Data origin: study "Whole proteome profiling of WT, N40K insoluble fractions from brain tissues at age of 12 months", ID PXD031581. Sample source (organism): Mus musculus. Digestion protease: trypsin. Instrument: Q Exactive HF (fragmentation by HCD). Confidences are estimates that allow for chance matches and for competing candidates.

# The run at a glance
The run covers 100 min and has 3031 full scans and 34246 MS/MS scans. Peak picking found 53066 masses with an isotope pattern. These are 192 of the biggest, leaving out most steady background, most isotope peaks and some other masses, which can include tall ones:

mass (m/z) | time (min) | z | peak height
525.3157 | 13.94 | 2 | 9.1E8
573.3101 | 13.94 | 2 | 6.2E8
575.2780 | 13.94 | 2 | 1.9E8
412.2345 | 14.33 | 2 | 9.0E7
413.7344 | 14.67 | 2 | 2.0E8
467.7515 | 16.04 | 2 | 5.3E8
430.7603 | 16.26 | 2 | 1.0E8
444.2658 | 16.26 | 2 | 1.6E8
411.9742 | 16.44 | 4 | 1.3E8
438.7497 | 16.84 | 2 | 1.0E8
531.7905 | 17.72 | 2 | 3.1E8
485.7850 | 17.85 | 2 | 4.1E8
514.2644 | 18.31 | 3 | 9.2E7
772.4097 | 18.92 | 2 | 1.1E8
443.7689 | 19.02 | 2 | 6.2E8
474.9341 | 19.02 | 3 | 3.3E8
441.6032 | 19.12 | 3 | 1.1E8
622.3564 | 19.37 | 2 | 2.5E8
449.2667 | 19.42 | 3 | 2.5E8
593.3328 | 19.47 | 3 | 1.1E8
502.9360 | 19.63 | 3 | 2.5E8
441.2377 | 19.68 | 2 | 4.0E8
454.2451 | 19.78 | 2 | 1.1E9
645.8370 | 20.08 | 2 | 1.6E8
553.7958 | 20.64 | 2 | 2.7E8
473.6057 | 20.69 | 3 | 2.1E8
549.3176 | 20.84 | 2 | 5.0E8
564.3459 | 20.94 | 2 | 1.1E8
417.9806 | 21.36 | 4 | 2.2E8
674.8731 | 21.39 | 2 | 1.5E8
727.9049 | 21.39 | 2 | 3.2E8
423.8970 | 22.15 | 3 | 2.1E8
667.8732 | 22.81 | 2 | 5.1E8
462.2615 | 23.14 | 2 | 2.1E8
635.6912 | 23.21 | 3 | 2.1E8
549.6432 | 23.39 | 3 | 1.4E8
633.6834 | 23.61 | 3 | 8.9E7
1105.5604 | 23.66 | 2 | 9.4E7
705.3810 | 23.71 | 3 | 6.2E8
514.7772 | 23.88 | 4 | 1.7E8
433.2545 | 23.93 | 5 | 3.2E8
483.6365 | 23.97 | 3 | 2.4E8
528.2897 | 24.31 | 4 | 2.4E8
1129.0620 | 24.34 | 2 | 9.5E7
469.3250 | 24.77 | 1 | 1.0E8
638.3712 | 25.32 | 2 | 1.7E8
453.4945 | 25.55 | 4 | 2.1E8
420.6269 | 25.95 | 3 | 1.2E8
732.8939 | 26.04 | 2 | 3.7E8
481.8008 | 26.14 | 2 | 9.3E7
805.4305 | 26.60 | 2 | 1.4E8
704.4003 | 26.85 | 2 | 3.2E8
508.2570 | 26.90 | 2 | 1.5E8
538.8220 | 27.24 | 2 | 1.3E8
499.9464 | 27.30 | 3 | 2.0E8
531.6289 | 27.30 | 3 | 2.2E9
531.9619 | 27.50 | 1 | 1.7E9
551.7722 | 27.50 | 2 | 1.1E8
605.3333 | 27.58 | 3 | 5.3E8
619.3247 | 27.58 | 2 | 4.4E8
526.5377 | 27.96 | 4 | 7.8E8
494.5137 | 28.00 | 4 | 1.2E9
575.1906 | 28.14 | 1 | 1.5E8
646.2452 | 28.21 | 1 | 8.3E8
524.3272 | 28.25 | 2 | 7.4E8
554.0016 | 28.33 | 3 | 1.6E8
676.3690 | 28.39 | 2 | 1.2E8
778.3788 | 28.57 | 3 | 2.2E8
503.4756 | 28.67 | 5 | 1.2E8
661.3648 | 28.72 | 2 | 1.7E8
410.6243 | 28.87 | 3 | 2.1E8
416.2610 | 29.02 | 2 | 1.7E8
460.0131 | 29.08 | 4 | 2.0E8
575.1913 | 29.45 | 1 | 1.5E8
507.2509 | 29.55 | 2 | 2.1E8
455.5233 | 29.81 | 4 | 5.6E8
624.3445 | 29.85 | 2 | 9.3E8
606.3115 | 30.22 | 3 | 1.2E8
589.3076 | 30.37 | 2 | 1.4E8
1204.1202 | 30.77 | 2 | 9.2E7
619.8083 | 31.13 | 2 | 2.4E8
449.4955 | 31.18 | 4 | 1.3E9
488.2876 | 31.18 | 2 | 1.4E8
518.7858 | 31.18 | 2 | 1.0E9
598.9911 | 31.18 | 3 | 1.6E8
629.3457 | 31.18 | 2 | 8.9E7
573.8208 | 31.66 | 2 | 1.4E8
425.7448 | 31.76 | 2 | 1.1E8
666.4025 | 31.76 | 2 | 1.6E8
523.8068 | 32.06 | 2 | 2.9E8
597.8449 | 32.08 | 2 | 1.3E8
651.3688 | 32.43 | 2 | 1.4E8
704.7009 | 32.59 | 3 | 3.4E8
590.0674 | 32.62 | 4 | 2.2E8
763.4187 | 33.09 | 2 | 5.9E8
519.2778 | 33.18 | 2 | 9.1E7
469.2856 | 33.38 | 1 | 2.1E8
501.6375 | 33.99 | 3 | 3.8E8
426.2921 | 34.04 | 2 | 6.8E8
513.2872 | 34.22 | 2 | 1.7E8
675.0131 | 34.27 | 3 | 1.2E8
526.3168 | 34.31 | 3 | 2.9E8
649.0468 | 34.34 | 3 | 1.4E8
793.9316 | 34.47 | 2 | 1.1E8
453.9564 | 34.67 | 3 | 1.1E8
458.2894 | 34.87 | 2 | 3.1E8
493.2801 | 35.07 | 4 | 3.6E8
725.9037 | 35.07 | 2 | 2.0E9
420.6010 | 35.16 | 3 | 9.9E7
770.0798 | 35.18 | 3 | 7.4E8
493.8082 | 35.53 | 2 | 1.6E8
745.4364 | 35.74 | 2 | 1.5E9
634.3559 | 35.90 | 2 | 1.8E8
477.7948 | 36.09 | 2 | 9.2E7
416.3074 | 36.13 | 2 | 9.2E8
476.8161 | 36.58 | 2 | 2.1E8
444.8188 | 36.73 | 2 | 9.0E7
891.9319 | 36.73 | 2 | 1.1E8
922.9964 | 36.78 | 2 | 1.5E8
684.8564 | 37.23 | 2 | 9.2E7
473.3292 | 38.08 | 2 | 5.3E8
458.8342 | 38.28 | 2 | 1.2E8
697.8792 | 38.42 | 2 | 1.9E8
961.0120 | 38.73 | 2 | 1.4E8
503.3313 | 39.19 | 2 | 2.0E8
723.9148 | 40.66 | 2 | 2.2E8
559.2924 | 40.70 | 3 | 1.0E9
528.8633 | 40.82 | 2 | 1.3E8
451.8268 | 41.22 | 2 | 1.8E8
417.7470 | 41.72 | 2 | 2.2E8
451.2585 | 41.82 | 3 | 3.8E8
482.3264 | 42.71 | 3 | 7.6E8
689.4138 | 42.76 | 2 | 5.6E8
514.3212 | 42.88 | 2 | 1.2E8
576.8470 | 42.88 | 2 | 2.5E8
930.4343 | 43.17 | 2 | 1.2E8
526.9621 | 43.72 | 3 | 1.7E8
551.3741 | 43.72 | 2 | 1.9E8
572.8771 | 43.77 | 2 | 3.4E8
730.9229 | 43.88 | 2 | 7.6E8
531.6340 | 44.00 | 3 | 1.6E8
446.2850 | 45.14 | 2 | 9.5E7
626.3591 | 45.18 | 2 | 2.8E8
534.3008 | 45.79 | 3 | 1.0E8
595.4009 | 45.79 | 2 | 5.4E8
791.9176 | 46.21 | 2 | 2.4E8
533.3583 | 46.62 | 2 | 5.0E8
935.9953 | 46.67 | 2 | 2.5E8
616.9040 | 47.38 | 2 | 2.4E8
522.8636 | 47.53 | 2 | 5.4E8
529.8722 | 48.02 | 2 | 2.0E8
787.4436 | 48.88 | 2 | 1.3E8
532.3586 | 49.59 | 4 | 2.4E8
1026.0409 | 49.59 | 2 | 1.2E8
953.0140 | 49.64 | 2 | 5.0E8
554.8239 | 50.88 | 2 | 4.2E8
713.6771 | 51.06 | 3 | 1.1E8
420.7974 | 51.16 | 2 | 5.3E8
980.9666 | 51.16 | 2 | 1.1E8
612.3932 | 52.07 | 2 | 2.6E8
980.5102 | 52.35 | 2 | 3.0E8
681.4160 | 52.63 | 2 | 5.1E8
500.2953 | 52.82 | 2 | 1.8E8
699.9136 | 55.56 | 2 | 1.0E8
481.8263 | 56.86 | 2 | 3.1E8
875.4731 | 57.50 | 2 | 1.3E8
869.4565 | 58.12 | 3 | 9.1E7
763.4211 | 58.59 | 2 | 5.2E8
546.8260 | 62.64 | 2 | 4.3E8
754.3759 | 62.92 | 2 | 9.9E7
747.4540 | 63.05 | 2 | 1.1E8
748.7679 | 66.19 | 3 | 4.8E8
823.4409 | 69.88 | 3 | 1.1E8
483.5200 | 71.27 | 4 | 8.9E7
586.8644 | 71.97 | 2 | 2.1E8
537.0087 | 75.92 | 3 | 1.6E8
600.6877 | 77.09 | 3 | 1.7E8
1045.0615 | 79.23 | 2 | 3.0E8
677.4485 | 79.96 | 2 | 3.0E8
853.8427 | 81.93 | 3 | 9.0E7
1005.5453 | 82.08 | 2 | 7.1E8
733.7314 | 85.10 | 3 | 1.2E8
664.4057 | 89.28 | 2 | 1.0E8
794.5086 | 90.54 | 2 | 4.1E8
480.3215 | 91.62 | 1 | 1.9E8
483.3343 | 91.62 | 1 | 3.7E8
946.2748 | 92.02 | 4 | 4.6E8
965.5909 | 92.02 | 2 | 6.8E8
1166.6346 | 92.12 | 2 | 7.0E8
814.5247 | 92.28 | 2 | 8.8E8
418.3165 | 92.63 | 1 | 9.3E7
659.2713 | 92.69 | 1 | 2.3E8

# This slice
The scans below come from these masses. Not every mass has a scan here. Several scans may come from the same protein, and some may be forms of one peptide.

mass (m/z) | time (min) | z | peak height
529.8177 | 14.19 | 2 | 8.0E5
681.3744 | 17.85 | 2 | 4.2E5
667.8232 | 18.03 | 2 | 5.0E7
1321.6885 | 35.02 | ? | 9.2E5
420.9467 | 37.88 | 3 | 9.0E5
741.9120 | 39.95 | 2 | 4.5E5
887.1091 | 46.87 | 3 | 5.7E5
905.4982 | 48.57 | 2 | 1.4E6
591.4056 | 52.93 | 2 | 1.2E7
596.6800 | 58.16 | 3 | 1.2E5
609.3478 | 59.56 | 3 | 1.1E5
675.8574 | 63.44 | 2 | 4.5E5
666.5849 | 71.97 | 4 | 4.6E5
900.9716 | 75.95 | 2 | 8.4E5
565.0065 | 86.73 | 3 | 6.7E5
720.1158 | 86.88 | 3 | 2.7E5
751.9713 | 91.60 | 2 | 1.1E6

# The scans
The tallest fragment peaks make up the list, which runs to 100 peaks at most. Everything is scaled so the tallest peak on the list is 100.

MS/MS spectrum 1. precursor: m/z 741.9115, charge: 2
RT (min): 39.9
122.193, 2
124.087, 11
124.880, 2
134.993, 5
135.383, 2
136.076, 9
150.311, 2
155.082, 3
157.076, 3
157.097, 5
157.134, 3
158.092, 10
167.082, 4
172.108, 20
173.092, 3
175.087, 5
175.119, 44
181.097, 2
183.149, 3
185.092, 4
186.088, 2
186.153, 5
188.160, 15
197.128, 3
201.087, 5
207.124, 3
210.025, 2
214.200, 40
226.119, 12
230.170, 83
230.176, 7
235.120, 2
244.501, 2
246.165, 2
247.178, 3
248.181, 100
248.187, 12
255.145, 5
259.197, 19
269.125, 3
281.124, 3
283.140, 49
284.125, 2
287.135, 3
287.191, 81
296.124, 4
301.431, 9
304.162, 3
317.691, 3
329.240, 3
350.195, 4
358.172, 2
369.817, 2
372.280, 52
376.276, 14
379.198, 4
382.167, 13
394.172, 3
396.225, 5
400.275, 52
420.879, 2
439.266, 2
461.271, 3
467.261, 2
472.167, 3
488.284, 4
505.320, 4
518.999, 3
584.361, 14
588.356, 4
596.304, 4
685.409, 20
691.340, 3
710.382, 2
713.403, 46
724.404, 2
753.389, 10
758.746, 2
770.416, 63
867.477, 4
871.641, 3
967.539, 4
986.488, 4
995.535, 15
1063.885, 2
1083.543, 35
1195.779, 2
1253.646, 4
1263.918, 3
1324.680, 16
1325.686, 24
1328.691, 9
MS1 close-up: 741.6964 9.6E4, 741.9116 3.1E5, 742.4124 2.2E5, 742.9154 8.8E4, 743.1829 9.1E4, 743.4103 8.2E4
Annotation: {"y1": 175.12, "y2": 304.16, "y4": 488.28, "y7": 770.42, "y9": 986.49, "y10": 1083.54, "b1": 287.19, "b2": 400.28, "b4": 584.36, "b5": 713.40, "b7": 867.48, "b8": 995.54, "y1-NH3": 158.09, "y2-NH3": 287.14, "y3-NH3": 358.17, "y7-NH3": 753.39, "a1": 259.20, "a2": 372.28, "a5": 685.41, "a8": 967.54, "int(PG)": 155.08, "int(PS-CO)": 157.10, "int(PS-H2O)": 167.08, "int(AE-CO)": 173.09, "int(PS)": 185.09, "int(GQ)": 186.09, "int(AE)": 201.09, "int(PGQ)": 283.14, "int(EPG)": 284.13, "int(PGQL)": 396.23, "int(PGQLA)": 467.26, "int(PGQLAE)": 596.30, "cleaved tag": 230.17}
Ranked matches:
* (+229.16)-GLPSEPGQLAER: very high
Protein: Activating molecule in BECN1-regulated autophagy protein 1 (Ambra1, A2AH22)

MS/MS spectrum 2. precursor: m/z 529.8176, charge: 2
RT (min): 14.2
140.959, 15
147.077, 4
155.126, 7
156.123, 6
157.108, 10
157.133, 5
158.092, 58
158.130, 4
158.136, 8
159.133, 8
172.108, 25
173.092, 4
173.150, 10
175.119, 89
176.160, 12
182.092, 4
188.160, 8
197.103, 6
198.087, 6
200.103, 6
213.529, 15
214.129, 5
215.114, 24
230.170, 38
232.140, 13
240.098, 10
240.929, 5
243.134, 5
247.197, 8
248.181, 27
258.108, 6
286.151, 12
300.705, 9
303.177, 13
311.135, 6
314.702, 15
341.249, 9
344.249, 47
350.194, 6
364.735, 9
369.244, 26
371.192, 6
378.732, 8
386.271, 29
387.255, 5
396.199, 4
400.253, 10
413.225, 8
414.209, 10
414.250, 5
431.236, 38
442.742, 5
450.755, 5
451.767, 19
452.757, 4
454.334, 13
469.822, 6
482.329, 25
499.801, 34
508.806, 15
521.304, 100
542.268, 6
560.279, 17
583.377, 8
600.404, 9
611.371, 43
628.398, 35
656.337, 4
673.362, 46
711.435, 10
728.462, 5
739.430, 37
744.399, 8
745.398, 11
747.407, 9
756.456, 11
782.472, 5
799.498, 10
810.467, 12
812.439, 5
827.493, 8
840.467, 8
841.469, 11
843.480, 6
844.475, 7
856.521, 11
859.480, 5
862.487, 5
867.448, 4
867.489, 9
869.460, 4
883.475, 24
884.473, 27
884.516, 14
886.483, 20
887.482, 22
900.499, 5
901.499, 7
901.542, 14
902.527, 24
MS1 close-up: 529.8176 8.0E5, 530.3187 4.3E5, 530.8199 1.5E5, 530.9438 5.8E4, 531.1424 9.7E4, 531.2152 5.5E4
Annotation: {"y1": 175.12, "y2": 232.14, "y3": 303.18, "y4": 431.24, "y5": 560.28, "y6": 673.36, "b1": 386.27, "b3": 628.40, "b4": 756.46, "b4^2": 378.73, "b5": 827.49, "b5^2": 414.25, "b6": 884.52, "y1-H2O": 157.11, "y1-NH3": 158.09, "y2-H2O": 214.13, "y2-NH3": 215.11, "y3-NH3": 286.15, "y4-H2O": 413.23, "y4-NH3": 414.21, "y5-H2O": 542.27, "y6-NH3": 656.34, "b2-NH3": 482.33, "b3-NH3": 611.37, "b4-NH3": 739.43, "b5-NH3": 810.47, "b6-NH3": 867.49, "a3": 600.40, "a4": 728.46, "a5": 799.50, "a6": 856.52, "precursor-NH3^2": 521.30, "int(QA-CO)": 172.11, "int(QA)": 200.10, "int(EQ-H2O)": 240.10, "int(IE)": 243.13, "int(EQ)": 258.11, "int(IEQ)": 371.19, "cleaved tag": 230.17}
Ranked matches:
* (+229.16)-RIEQAGR: very high
Protein: WD repeat-containing protein 7 (Wdr7, Q920I9)

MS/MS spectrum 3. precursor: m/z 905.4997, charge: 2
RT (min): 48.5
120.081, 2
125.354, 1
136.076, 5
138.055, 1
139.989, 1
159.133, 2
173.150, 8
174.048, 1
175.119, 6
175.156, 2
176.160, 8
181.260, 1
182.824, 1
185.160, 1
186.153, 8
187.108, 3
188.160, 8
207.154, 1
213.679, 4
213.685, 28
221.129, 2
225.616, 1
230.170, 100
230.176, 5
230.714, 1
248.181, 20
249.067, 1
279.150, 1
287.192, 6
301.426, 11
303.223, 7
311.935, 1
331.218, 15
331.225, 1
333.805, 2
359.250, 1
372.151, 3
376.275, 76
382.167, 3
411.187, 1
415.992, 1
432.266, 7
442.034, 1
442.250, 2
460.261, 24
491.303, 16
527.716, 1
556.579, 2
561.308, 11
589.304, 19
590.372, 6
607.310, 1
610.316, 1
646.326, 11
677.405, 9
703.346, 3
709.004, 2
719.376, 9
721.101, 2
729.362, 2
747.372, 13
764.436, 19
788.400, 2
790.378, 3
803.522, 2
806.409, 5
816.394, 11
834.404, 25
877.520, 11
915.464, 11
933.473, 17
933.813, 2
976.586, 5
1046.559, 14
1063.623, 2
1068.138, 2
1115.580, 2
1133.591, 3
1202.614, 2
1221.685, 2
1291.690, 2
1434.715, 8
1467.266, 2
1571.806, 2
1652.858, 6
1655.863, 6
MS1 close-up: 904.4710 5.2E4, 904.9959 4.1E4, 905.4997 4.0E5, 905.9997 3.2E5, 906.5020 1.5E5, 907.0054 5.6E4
Annotation: {"y1": 376.28, "y2": 491.30, "y3": 590.37, "y4": 677.41, "y5": 764.44, "y6": 877.52, "y7": 976.59, "y8": 1063.62, "y10": 1221.69, "b1": 331.22, "b2": 460.26, "b3": 589.30, "b4": 646.33, "b5": 747.37, "b6": 834.40, "b7": 933.47, "b8": 1046.56, "b9": 1133.59, "b12": 1434.72, "y1-NH3": 359.25, "b2-H2O": 442.25, "b5-H2O": 729.36, "b6-H2O": 816.39, "b7-H2O": 915.46, "b9-H2O": 1115.58, "b10-H2O": 1202.61, "a1": 303.22, "a2": 432.27, "a3": 561.31, "a5": 719.38, "a6": 806.41, "int(SV)": 187.11, "cleaved tag": 230.17}
Ranked matches:
* (+229.16)-TEEGTSVLSSVDK(+229.16): very high
Protein: Islet cell autoantigen 1 (Ica1, P97411)

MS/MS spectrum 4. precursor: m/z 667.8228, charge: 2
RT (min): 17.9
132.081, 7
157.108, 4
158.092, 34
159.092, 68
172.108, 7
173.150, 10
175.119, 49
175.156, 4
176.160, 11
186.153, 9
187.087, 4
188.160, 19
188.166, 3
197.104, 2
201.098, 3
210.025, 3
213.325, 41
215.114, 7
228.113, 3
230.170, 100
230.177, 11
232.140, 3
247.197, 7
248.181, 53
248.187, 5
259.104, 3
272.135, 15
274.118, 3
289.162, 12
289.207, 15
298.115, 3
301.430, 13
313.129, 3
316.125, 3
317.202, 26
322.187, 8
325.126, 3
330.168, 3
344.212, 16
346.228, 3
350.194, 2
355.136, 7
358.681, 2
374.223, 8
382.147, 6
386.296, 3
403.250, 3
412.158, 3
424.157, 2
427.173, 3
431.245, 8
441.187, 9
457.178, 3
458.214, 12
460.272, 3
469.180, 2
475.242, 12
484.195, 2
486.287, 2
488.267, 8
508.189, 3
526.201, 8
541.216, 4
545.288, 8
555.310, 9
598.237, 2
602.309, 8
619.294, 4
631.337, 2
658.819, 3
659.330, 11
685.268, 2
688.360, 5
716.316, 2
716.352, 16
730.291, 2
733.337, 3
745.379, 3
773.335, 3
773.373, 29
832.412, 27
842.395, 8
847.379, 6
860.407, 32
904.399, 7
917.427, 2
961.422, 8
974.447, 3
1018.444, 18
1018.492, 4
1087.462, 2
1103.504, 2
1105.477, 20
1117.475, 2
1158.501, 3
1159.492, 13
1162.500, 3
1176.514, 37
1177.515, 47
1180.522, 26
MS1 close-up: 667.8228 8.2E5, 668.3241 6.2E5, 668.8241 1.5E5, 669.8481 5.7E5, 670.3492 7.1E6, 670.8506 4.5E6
Annotation: {"y1": 175.12, "y2": 232.14, "y3": 289.16, "y4": 475.24, "y6": 619.29, "y8": 733.34, "y10": 847.38, "y11": 904.40, "y12": 961.42, "y13": 1018.44, "b1": 317.20, "b2": 374.22, "b3": 431.25, "b4": 488.27, "b5": 545.29, "b6": 602.31, "b7": 659.33, "b8": 716.35, "b9": 773.37, "b10": 860.41, "b12": 1103.50, "y1-H2O": 157.11, "y1-NH3": 158.09, "y2-NH3": 215.11, "y3-NH3": 272.14, "y4-NH3": 458.21, "y8-NH3": 716.32, "y9-NH3": 773.34, "b10-H2O": 842.40, "a1": 289.21, "a2": 346.23, "a3": 403.25, "a4": 460.27, "a7": 631.34, "a8": 688.36, "a9": 745.38, "a10": 832.41, "precursor-H2O^2": 658.82, "int(GGGS)": 259.10, "int(SW)": 274.12, "immonium W": 159.09, "cleaved tag": 230.17}
Ranked matches:
* (+229.16)-SGGGGGGGGSWGGR: very high
Protein: Heterogeneous nuclear ribonucleoprotein A0 (Hnrnpa0, Q9CX86)

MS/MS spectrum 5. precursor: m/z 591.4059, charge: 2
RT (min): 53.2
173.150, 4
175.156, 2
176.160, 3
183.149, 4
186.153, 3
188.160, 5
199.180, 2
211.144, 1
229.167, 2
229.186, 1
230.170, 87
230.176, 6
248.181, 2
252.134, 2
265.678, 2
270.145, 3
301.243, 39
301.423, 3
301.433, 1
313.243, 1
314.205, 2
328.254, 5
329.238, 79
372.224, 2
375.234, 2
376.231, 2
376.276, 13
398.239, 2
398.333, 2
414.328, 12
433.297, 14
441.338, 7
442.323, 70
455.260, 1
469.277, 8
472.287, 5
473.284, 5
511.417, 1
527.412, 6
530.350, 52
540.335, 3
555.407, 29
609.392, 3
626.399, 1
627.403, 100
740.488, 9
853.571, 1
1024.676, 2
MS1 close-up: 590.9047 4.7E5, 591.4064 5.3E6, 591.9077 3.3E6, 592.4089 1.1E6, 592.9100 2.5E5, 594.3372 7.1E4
Annotation: {"y1": 376.28, "y2": 433.30, "y3": 530.35, "y4": 627.40, "y4^2": 314.21, "y5": 740.49, "y6": 853.57, "b1": 329.24, "b2": 442.32, "b3": 555.41, "y4-H2O": 609.39, "a1": 301.24, "a2": 414.33, "a3": 527.41, "int(LP-CO)": 183.15, "int(LP)": 211.14, "int(PPG)": 252.13, "cleaved tag": 230.17}
Ranked matches:
* (+229.16)-VILPPGK(+229.16): very high
Protein: Elongation factor Tu, mitochondrial (Tufm, Q8BFR5)

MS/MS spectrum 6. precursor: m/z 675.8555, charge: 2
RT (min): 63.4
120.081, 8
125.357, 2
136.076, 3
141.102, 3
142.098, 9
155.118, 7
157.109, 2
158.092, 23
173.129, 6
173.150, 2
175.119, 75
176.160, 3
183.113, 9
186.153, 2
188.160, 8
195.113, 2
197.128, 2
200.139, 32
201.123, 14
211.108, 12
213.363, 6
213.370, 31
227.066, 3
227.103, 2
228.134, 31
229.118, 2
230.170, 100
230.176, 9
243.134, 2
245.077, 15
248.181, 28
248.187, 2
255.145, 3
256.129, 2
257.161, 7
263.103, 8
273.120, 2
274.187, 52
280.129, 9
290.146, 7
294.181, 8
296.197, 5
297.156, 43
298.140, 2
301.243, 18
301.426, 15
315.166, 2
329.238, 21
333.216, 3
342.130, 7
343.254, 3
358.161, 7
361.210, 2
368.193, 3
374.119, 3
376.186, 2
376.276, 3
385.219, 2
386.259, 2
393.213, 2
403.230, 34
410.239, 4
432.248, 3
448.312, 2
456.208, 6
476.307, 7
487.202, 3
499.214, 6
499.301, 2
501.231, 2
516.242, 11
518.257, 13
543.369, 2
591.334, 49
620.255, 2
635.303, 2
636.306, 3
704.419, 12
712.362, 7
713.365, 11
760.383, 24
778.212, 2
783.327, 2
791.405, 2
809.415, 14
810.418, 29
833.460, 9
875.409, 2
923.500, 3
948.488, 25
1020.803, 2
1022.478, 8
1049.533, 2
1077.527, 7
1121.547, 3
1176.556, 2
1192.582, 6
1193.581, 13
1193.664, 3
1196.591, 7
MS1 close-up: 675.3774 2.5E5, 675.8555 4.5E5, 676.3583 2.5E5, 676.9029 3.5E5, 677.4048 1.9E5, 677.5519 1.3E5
Annotation: {"y1": 175.12, "y2": 274.19, "y3": 403.23, "y4": 518.26, "y6": 760.38, "y7": 875.41, "y8": 1022.48, "b1": 329.24, "b2": 476.31, "b3": 591.33, "b4": 704.42, "b5": 833.46, "b6": 948.49, "b7": 1077.53, "y1-H2O": 157.11, "y1-NH3": 158.09, "y2-NH3": 257.16, "y3-H2O": 385.22, "y4-NH3": 501.23, "a1": 301.24, "a2": 448.31, "a7": 1049.53, "int(DLE)": 358.16, "int(EDE)": 374.12, "int(FDL)": 376.19, "int(LEDE)": 487.20, "immonium F": 120.08, "cleaved tag": 230.17}
Ranked matches:
* (+229.16)-VFDLEDEVR: high
Protein: WD repeat-containing protein 18 (Wdr18, Q4VBE8)

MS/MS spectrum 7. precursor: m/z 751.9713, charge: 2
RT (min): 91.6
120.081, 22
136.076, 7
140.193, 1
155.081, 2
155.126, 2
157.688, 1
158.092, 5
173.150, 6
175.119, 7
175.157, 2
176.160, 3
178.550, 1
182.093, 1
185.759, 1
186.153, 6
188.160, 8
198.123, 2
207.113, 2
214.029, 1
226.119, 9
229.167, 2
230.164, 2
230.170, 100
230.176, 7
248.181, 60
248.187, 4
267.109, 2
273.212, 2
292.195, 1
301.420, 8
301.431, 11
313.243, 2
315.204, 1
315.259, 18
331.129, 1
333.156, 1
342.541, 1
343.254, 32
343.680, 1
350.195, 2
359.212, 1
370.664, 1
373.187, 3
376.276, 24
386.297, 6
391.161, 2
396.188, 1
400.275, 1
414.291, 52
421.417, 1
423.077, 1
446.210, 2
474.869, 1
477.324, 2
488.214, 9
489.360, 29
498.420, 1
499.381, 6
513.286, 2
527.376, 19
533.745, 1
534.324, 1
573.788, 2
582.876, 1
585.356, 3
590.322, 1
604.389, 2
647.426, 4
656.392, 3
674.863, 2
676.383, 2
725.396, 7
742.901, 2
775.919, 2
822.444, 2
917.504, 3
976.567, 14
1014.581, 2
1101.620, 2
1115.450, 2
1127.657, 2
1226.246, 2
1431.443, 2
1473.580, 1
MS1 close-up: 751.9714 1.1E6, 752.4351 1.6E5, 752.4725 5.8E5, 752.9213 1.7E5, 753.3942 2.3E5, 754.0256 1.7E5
Annotation: {"y1": 376.28, "y2": 489.36, "y3": 604.39, "y6": 976.57, "b1": 343.25, "b2": 414.29, "b3": 527.38, "b7": 1014.58, "b8": 1127.66, "a1": 315.26, "a2": 386.30, "a3": 499.38, "int(PQF)": 373.19, "int(QFD)": 391.16, "int(PQFD)": 488.21, "immonium F": 120.08, "cleaved tag": 230.17}
Ranked matches:
* (+229.16)-IALPQFDIK(+229.16): high
Protein: Glycine receptor subunit beta (Glrb, P48168)

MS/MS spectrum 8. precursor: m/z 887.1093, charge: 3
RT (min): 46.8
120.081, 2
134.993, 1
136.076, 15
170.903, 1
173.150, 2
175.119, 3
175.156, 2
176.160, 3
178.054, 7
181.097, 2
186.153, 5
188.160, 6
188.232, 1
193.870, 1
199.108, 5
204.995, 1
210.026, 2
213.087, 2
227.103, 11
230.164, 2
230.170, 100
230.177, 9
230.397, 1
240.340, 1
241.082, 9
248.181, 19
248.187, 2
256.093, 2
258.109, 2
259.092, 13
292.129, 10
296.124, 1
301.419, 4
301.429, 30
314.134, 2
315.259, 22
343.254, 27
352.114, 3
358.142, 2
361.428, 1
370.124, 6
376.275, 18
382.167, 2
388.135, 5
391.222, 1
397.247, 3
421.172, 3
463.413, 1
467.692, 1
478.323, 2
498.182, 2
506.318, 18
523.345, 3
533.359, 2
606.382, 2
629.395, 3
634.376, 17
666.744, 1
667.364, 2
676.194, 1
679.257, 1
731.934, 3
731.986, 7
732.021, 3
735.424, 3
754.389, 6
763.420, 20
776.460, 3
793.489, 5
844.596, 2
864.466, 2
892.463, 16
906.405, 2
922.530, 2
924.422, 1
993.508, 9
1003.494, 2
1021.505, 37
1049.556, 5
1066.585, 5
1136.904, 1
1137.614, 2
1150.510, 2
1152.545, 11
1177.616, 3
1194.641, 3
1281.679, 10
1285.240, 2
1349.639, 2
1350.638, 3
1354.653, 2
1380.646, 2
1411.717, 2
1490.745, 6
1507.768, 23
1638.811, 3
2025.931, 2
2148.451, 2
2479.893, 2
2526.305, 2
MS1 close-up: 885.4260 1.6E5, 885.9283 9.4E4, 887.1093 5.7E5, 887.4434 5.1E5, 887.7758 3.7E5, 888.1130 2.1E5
Annotation: {"y1": 376.28, "y4": 793.49, "y4^2": 397.25, "y5": 922.53, "y7": 1066.59, "y8": 1137.61, "y9": 1194.64, "y10": 1281.68, "y12": 1507.77, "y12^2": 754.39, "y13": 1638.81, "y16": 2025.93, "b1": 343.25, "b2": 506.32, "b3": 634.38, "b4": 763.42, "b5": 892.46, "b6": 1021.51, "b7": 1152.55, "y3-NH3": 629.40, "y4-NH3": 776.46, "y7-NH3": 1049.56, "y9-NH3": 1177.62, "y12-NH3": 1490.75, "b6-H2O": 1003.49, "a1": 315.26, "a2": 478.32, "a3": 606.38, "a4": 735.42, "a5": 864.47, "a6": 993.51, "int(PE-CO)": 199.11, "int(PE)": 227.10, "int(EE-H2O)": 241.08, "int(QE)": 258.11, "int(EE)": 259.09, "int(YQ)": 292.13, "int(PES-H2O)": 296.12, "int(PES)": 314.13, "int(EMP)": 358.14, "int(EEE-H2O)": 370.12, "int(EEE)": 388.14, "int(YQE)": 421.17, "immonium F": 120.08, "immonium Y": 136.08, "cleaved tag": 230.17}
Ranked matches:
* (+229.16)-IYQEEEMPESGAGSEFNRK(+229.16): very high
Protein: General transcription factor IIF subunit 1 (Gtf2f1, Q3THK3)

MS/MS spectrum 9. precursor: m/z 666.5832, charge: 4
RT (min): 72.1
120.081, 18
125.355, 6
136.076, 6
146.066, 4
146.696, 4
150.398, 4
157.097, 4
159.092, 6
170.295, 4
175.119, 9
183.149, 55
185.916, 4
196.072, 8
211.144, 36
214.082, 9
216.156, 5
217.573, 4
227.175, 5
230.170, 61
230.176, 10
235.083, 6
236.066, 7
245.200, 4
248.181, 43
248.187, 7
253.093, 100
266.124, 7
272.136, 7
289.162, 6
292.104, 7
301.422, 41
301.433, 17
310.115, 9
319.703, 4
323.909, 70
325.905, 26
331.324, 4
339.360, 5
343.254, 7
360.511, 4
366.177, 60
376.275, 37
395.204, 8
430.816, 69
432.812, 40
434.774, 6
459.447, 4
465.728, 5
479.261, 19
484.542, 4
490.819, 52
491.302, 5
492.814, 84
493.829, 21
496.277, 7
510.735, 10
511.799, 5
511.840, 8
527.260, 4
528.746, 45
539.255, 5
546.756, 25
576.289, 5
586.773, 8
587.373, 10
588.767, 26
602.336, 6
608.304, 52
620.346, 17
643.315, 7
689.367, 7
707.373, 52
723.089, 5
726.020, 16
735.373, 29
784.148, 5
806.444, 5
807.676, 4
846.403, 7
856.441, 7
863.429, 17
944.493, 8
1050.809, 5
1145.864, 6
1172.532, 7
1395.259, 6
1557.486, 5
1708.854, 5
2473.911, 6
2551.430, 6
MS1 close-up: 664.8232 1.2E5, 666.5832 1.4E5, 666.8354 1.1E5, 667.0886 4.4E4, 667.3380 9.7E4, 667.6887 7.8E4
Annotation: {"y1": 376.28, "y2": 491.30, "y3": 620.35, "y4": 735.37, "y5": 863.43, "y8": 1172.53, "y8^2": 586.77, "y9^2": 643.32, "b2": 253.09, "b3": 366.18, "b4": 479.26, "b5": 608.30, "b6": 707.37, "b7": 806.44, "y3-H2O": 602.34, "y5-NH3": 846.40, "b2-H2O": 235.08, "b6-H2O": 689.37, "int(GDH)": 310.12, "int(PLIGD)": 496.28, "cleaved tag": 230.17}
Ranked matches:
* DHIIEVVGSSMPLIGDHQDEDK(+229.16): very high
Protein: Synapsin-1 (Syn1, O88935)

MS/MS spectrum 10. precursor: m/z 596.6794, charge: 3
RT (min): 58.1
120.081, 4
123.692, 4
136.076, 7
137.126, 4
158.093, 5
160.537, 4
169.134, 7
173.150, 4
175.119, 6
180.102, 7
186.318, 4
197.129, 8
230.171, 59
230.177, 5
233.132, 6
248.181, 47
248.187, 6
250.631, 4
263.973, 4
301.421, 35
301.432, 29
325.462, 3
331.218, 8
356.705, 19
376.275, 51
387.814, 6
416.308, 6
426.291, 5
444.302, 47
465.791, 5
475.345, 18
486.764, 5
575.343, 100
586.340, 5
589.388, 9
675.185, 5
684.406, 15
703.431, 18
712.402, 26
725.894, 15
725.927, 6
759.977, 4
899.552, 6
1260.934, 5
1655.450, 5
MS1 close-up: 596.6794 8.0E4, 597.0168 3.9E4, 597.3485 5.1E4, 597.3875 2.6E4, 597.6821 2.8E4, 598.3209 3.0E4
Annotation: {"y1": 376.28, "y2": 475.35, "y3": 589.39, "y4": 703.43, "b1": 331.22, "b2": 444.30, "b3": 575.34, "b4": 712.40, "b4^2": 356.71, "b6^2": 486.76, "y6-CH4SO": 899.55, "b2-H2O": 426.29, "a2": 416.31, "a4": 684.41, "cleaved tag": 230.17}
Ranked matches:
* (+229.16)-TIMHLM(+15.99)INNVK(+229.16): very high
Protein: Dynamin-3 (Dnm3, Q8BZ98)

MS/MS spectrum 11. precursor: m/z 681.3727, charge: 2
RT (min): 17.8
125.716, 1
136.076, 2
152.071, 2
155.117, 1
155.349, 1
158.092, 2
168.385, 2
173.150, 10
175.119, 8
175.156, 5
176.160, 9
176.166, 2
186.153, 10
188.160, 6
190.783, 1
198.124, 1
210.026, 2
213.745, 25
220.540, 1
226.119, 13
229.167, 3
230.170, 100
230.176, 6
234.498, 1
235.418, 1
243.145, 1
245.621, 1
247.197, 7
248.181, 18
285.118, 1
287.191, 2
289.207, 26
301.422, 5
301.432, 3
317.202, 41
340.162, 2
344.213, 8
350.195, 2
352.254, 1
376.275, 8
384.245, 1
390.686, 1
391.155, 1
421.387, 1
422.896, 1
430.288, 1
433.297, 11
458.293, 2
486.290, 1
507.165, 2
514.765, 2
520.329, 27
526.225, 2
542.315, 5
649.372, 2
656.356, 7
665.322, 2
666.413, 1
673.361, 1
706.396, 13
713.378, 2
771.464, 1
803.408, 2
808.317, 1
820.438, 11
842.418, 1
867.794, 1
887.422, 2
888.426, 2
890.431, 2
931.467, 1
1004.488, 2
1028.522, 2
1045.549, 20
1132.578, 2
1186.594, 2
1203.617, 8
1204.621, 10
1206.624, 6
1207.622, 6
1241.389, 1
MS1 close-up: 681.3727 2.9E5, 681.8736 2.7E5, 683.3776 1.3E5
Annotation: {"y1": 376.28, "y2": 433.30, "y3": 520.33, "y4": 649.37, "y5": 706.40, "y6": 820.44, "y8": 1045.55, "b1": 317.20, "b3": 542.32, "b4": 656.36, "b5": 713.38, "b6": 842.42, "y6-NH3": 803.41, "y7-NH3": 931.47, "y8-NH3": 1028.52, "y8-NH3^2": 514.77, "a1": 289.21, "int(PQN)": 340.16, "int(PQNGE)": 526.23, "cleaved tag": 230.17}
Ranked matches:
* (+229.16)-SPQNGESGK(+229.16): high
Protein: Double-stranded RNA-binding protein Staufen homolog 2 (Stau2, Q8CJ67)

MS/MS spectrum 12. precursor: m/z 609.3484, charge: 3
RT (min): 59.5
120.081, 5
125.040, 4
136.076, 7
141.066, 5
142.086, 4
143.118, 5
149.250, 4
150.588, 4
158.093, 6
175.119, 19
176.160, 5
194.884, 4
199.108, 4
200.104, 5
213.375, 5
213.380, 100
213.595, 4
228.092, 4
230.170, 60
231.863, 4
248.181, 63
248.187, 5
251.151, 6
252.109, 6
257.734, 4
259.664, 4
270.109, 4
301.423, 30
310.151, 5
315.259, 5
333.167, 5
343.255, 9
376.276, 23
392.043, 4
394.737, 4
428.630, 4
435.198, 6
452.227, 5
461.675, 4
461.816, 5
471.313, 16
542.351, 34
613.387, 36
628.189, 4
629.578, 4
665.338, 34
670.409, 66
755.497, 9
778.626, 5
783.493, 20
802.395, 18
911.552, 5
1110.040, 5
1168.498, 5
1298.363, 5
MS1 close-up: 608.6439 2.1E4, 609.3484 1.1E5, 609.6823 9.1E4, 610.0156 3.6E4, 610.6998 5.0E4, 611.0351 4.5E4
Annotation: none made
Ranked matches: none found

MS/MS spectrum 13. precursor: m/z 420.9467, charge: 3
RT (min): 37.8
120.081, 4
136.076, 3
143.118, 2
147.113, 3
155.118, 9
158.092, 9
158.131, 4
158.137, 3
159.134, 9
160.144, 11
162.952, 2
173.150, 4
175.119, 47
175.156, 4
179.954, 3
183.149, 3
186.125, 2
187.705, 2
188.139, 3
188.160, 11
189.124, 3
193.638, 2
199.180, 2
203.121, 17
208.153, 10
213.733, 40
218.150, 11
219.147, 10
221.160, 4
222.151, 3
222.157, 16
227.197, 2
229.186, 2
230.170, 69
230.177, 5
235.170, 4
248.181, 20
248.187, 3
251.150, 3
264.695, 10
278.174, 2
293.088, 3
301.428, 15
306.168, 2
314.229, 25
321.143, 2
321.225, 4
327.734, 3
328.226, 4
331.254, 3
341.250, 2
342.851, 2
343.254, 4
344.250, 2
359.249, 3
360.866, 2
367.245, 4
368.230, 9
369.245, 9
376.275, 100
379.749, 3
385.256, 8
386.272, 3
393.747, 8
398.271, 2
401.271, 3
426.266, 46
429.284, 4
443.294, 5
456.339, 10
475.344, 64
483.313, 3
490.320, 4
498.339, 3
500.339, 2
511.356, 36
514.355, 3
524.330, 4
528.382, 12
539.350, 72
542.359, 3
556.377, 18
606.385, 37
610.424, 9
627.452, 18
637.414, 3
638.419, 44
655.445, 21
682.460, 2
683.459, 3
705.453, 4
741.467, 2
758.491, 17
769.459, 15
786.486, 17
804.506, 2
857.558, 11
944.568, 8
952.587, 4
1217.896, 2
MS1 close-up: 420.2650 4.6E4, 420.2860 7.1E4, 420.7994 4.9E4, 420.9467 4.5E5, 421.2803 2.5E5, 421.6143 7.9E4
Annotation: {"y1": 376.28, "y2": 475.34, "y3": 606.39, "y4": 705.45, "b1": 386.27, "b1^2": 193.64, "b2": 443.29, "b2^2": 222.15, "b3": 556.38, "b4": 655.45, "b4^2": 328.23, "b5": 786.49, "b5^2": 393.75, "y1-NH3": 359.25, "b2-NH3": 426.27, "b3-NH3": 539.35, "b4-NH3": 638.42, "b5-NH3": 769.46, "a3": 528.38, "a4": 627.45, "a5": 758.49, "cleaved tag": 230.17}
Ranked matches:
* (+229.16)-RGLVMVK(+229.16): very high
Protein: Elongation factor Tu, mitochondrial (Tufm, Q8BFR5)

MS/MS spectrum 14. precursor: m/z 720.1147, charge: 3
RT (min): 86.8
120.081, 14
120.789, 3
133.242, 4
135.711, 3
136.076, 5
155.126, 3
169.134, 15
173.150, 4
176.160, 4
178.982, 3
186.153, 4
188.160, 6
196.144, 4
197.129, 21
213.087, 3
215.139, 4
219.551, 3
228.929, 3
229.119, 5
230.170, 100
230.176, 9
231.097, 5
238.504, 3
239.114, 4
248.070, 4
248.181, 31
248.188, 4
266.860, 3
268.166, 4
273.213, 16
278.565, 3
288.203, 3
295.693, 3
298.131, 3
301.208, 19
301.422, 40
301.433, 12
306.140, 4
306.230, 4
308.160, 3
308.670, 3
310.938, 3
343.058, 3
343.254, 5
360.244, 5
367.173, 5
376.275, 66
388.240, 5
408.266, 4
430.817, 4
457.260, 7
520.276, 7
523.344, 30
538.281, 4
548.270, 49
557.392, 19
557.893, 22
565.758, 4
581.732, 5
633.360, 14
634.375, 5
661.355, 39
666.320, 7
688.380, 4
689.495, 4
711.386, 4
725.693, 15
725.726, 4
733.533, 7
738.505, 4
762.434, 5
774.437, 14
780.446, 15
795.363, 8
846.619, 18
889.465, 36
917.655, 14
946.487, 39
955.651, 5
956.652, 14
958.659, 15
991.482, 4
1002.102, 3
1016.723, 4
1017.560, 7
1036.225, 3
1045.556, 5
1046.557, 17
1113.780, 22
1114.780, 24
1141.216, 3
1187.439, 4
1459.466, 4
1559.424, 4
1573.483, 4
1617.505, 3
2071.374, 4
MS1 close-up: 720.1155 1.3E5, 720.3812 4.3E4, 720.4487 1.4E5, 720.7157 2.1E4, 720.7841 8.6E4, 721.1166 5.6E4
Annotation: {"y1": 376.28, "y2": 733.53, "y3": 846.62, "y4": 917.66, "y5": 1016.72, "y6": 1113.78, "y6^2": 557.39, "b1": 301.21, "b2": 388.24, "b3": 548.27, "b4": 661.36, "b5": 774.44, "b6": 889.47, "b7": 946.49, "b8": 1045.56, "a1": 273.21, "a2": 360.24, "a3": 520.28, "a4": 633.36, "a8": 1017.56, "int(PVA)": 268.17, "int(PVALK(+229.16))": 738.51, "cleaved tag": 230.17, "y6^2 iso1": 557.89, "y6 iso1": 1114.78}
Ranked matches:
* (+229.16)-ASC(+57.02)LLDGVPVALK(+229.16)K(+229.16): very high
Protein: Serine/threonine-protein kinase Nek7 (Nek7, Q9ES74)

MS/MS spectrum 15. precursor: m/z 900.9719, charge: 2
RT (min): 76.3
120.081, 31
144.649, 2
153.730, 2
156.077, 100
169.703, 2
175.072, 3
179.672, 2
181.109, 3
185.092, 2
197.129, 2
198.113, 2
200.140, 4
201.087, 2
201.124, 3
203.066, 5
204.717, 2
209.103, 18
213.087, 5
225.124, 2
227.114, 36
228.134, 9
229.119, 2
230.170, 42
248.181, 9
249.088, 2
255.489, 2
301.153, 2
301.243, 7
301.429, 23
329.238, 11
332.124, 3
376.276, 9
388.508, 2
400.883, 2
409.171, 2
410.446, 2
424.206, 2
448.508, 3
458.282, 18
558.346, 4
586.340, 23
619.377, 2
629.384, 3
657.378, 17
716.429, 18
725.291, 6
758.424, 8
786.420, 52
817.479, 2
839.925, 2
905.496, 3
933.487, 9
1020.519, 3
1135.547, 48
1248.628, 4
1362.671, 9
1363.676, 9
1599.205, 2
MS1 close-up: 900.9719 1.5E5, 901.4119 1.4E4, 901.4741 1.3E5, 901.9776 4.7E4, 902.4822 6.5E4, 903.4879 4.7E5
Annotation: {"y1": 156.08, "y2": 227.11, "b1": 329.24, "b2": 458.28, "b3": 586.34, "b4": 657.38, "b5": 786.42, "b6": 933.49, "b7": 1020.52, "b8": 1135.55, "b9": 1248.63, "b10": 1362.67, "y2-H2O": 209.10, "a1": 301.24, "a3": 558.35, "a4": 629.38, "a5": 758.42, "a6": 905.50, "int(SD-CO)": 175.07, "int(LN-CO)": 200.14, "int(AE)": 201.09, "int(DL-CO)": 201.12, "int(SD)": 203.07, "int(LN)": 228.13, "int(DL)": 229.12, "immonium F": 120.08, "cleaved tag": 230.17, "b10 iso1": 1363.68}
Ranked matches:
* (+229.16)-VEQAEFSDLNLVAH: very high
Protein: Synapsin-1 (Syn1, O88935)

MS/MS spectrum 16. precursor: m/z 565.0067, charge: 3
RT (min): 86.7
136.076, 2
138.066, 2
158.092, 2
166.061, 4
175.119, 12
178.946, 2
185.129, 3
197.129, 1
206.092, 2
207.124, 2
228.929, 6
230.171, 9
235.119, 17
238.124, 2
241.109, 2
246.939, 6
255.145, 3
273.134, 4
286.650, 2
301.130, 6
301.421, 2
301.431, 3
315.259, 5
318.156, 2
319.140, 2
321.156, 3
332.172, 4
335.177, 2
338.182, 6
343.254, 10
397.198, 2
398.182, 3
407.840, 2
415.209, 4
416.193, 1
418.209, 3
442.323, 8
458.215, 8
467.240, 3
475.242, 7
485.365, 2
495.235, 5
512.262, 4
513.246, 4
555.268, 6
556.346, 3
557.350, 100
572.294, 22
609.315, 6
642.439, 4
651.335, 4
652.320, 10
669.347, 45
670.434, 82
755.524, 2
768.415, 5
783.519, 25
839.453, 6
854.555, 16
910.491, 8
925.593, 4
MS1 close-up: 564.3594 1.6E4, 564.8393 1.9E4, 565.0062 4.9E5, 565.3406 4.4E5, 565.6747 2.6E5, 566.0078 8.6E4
Annotation: {"y1": 175.12, "y2": 338.18, "y3": 475.24, "y3^2": 238.12, "y4": 572.29, "y4^2": 286.65, "y5": 669.35, "y5^2": 335.18, "y6": 768.42, "y7": 839.45, "y8": 910.49, "b1": 343.25, "b2": 442.32, "b3": 557.35, "b4": 670.43, "b5": 783.52, "b6": 854.56, "b7": 925.59, "y1-NH3": 158.09, "y2-NH3": 321.16, "y3-NH3": 458.22, "y4-NH3": 555.27, "y5-NH3": 652.32, "a1": 315.26, "a4": 642.44, "a5": 755.52, "int(IA)": 185.13, "int(VP)": 197.13, "int(PH-CO)": 207.12, "int(PH)": 235.12, "int(HY-CO)": 273.13, "int(HY)": 301.13, "int(PPH)": 332.17, "int(PHY)": 398.18, "int(PPHY)": 495.24, "immonium Y": 136.08, "cleaved tag": 230.17}
Ranked matches:
* (+229.16)-LVDIIAAVPPHYR: very high
Protein: Elongator complex protein 3 (Elp3, Q9CZX0)

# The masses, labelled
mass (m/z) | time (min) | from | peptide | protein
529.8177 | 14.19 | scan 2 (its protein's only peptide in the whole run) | (+229.16)-RIEQAGR | Wdr7 (rests on one peptide)
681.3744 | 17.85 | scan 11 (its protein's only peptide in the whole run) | (+229.16)-SPQNGESGK(+229.16) | Stau2 (rests on one peptide)
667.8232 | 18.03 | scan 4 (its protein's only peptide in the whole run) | (+229.16)-SGGGGGGGGSWGGR | Hnrnpa0 (rests on one peptide)
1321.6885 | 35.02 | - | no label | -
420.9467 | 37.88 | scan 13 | (+229.16)-RGLVMVK(+229.16) | Tufm
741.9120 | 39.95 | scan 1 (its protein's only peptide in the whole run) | (+229.16)-GLPSEPGQLAER | Ambra1 (rests on one peptide)
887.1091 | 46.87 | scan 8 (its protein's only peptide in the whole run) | (+229.16)-IYQEEEMPESGAGSEFNRK(+229.16) | Gtf2f1 (rests on one peptide)
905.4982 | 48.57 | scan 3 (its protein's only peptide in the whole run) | (+229.16)-TEEGTSVLSSVDK(+229.16) | Ica1 (rests on one peptide)
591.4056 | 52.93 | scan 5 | (+229.16)-VILPPGK(+229.16) | Tufm
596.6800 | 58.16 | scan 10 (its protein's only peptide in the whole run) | (+229.16)-TIMHLM(+15.99)INNVK(+229.16) | Dnm3 (rests on one peptide)
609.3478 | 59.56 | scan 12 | no label | -
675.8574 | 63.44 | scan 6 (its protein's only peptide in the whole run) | (+229.16)-VFDLEDEVR | Wdr18 (rests on one peptide)
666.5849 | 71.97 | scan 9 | DHIIEVVGSSMPLIGDHQDEDK(+229.16) | Syn1
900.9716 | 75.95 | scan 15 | (+229.16)-VEQAEFSDLNLVAH | Syn1
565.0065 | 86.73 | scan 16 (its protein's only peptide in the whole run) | (+229.16)-LVDIIAAVPPHYR | Elp3 (rests on one peptide)
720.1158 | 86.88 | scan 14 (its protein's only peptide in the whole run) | (+229.16)-ASC(+57.02)LLDGVPVALK(+229.16)K(+229.16) | Nek7 (rests on one peptide)
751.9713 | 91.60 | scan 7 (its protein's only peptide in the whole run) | (+229.16)-IALPQFDIK(+229.16) | Glrb (rests on one peptide)

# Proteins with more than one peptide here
- Scans 5 and 13: 2 peptides of Elongation factor Tu, mitochondrial (Tufm, Q8BFR5). These scans cover residues 336-342 and 389-395 of its 452 residues.
- Scans 9 and 15: 2 peptides of Synapsin-1 (Syn1, O88935). These scans cover residues 143-156 and 382-403 of its 706 residues.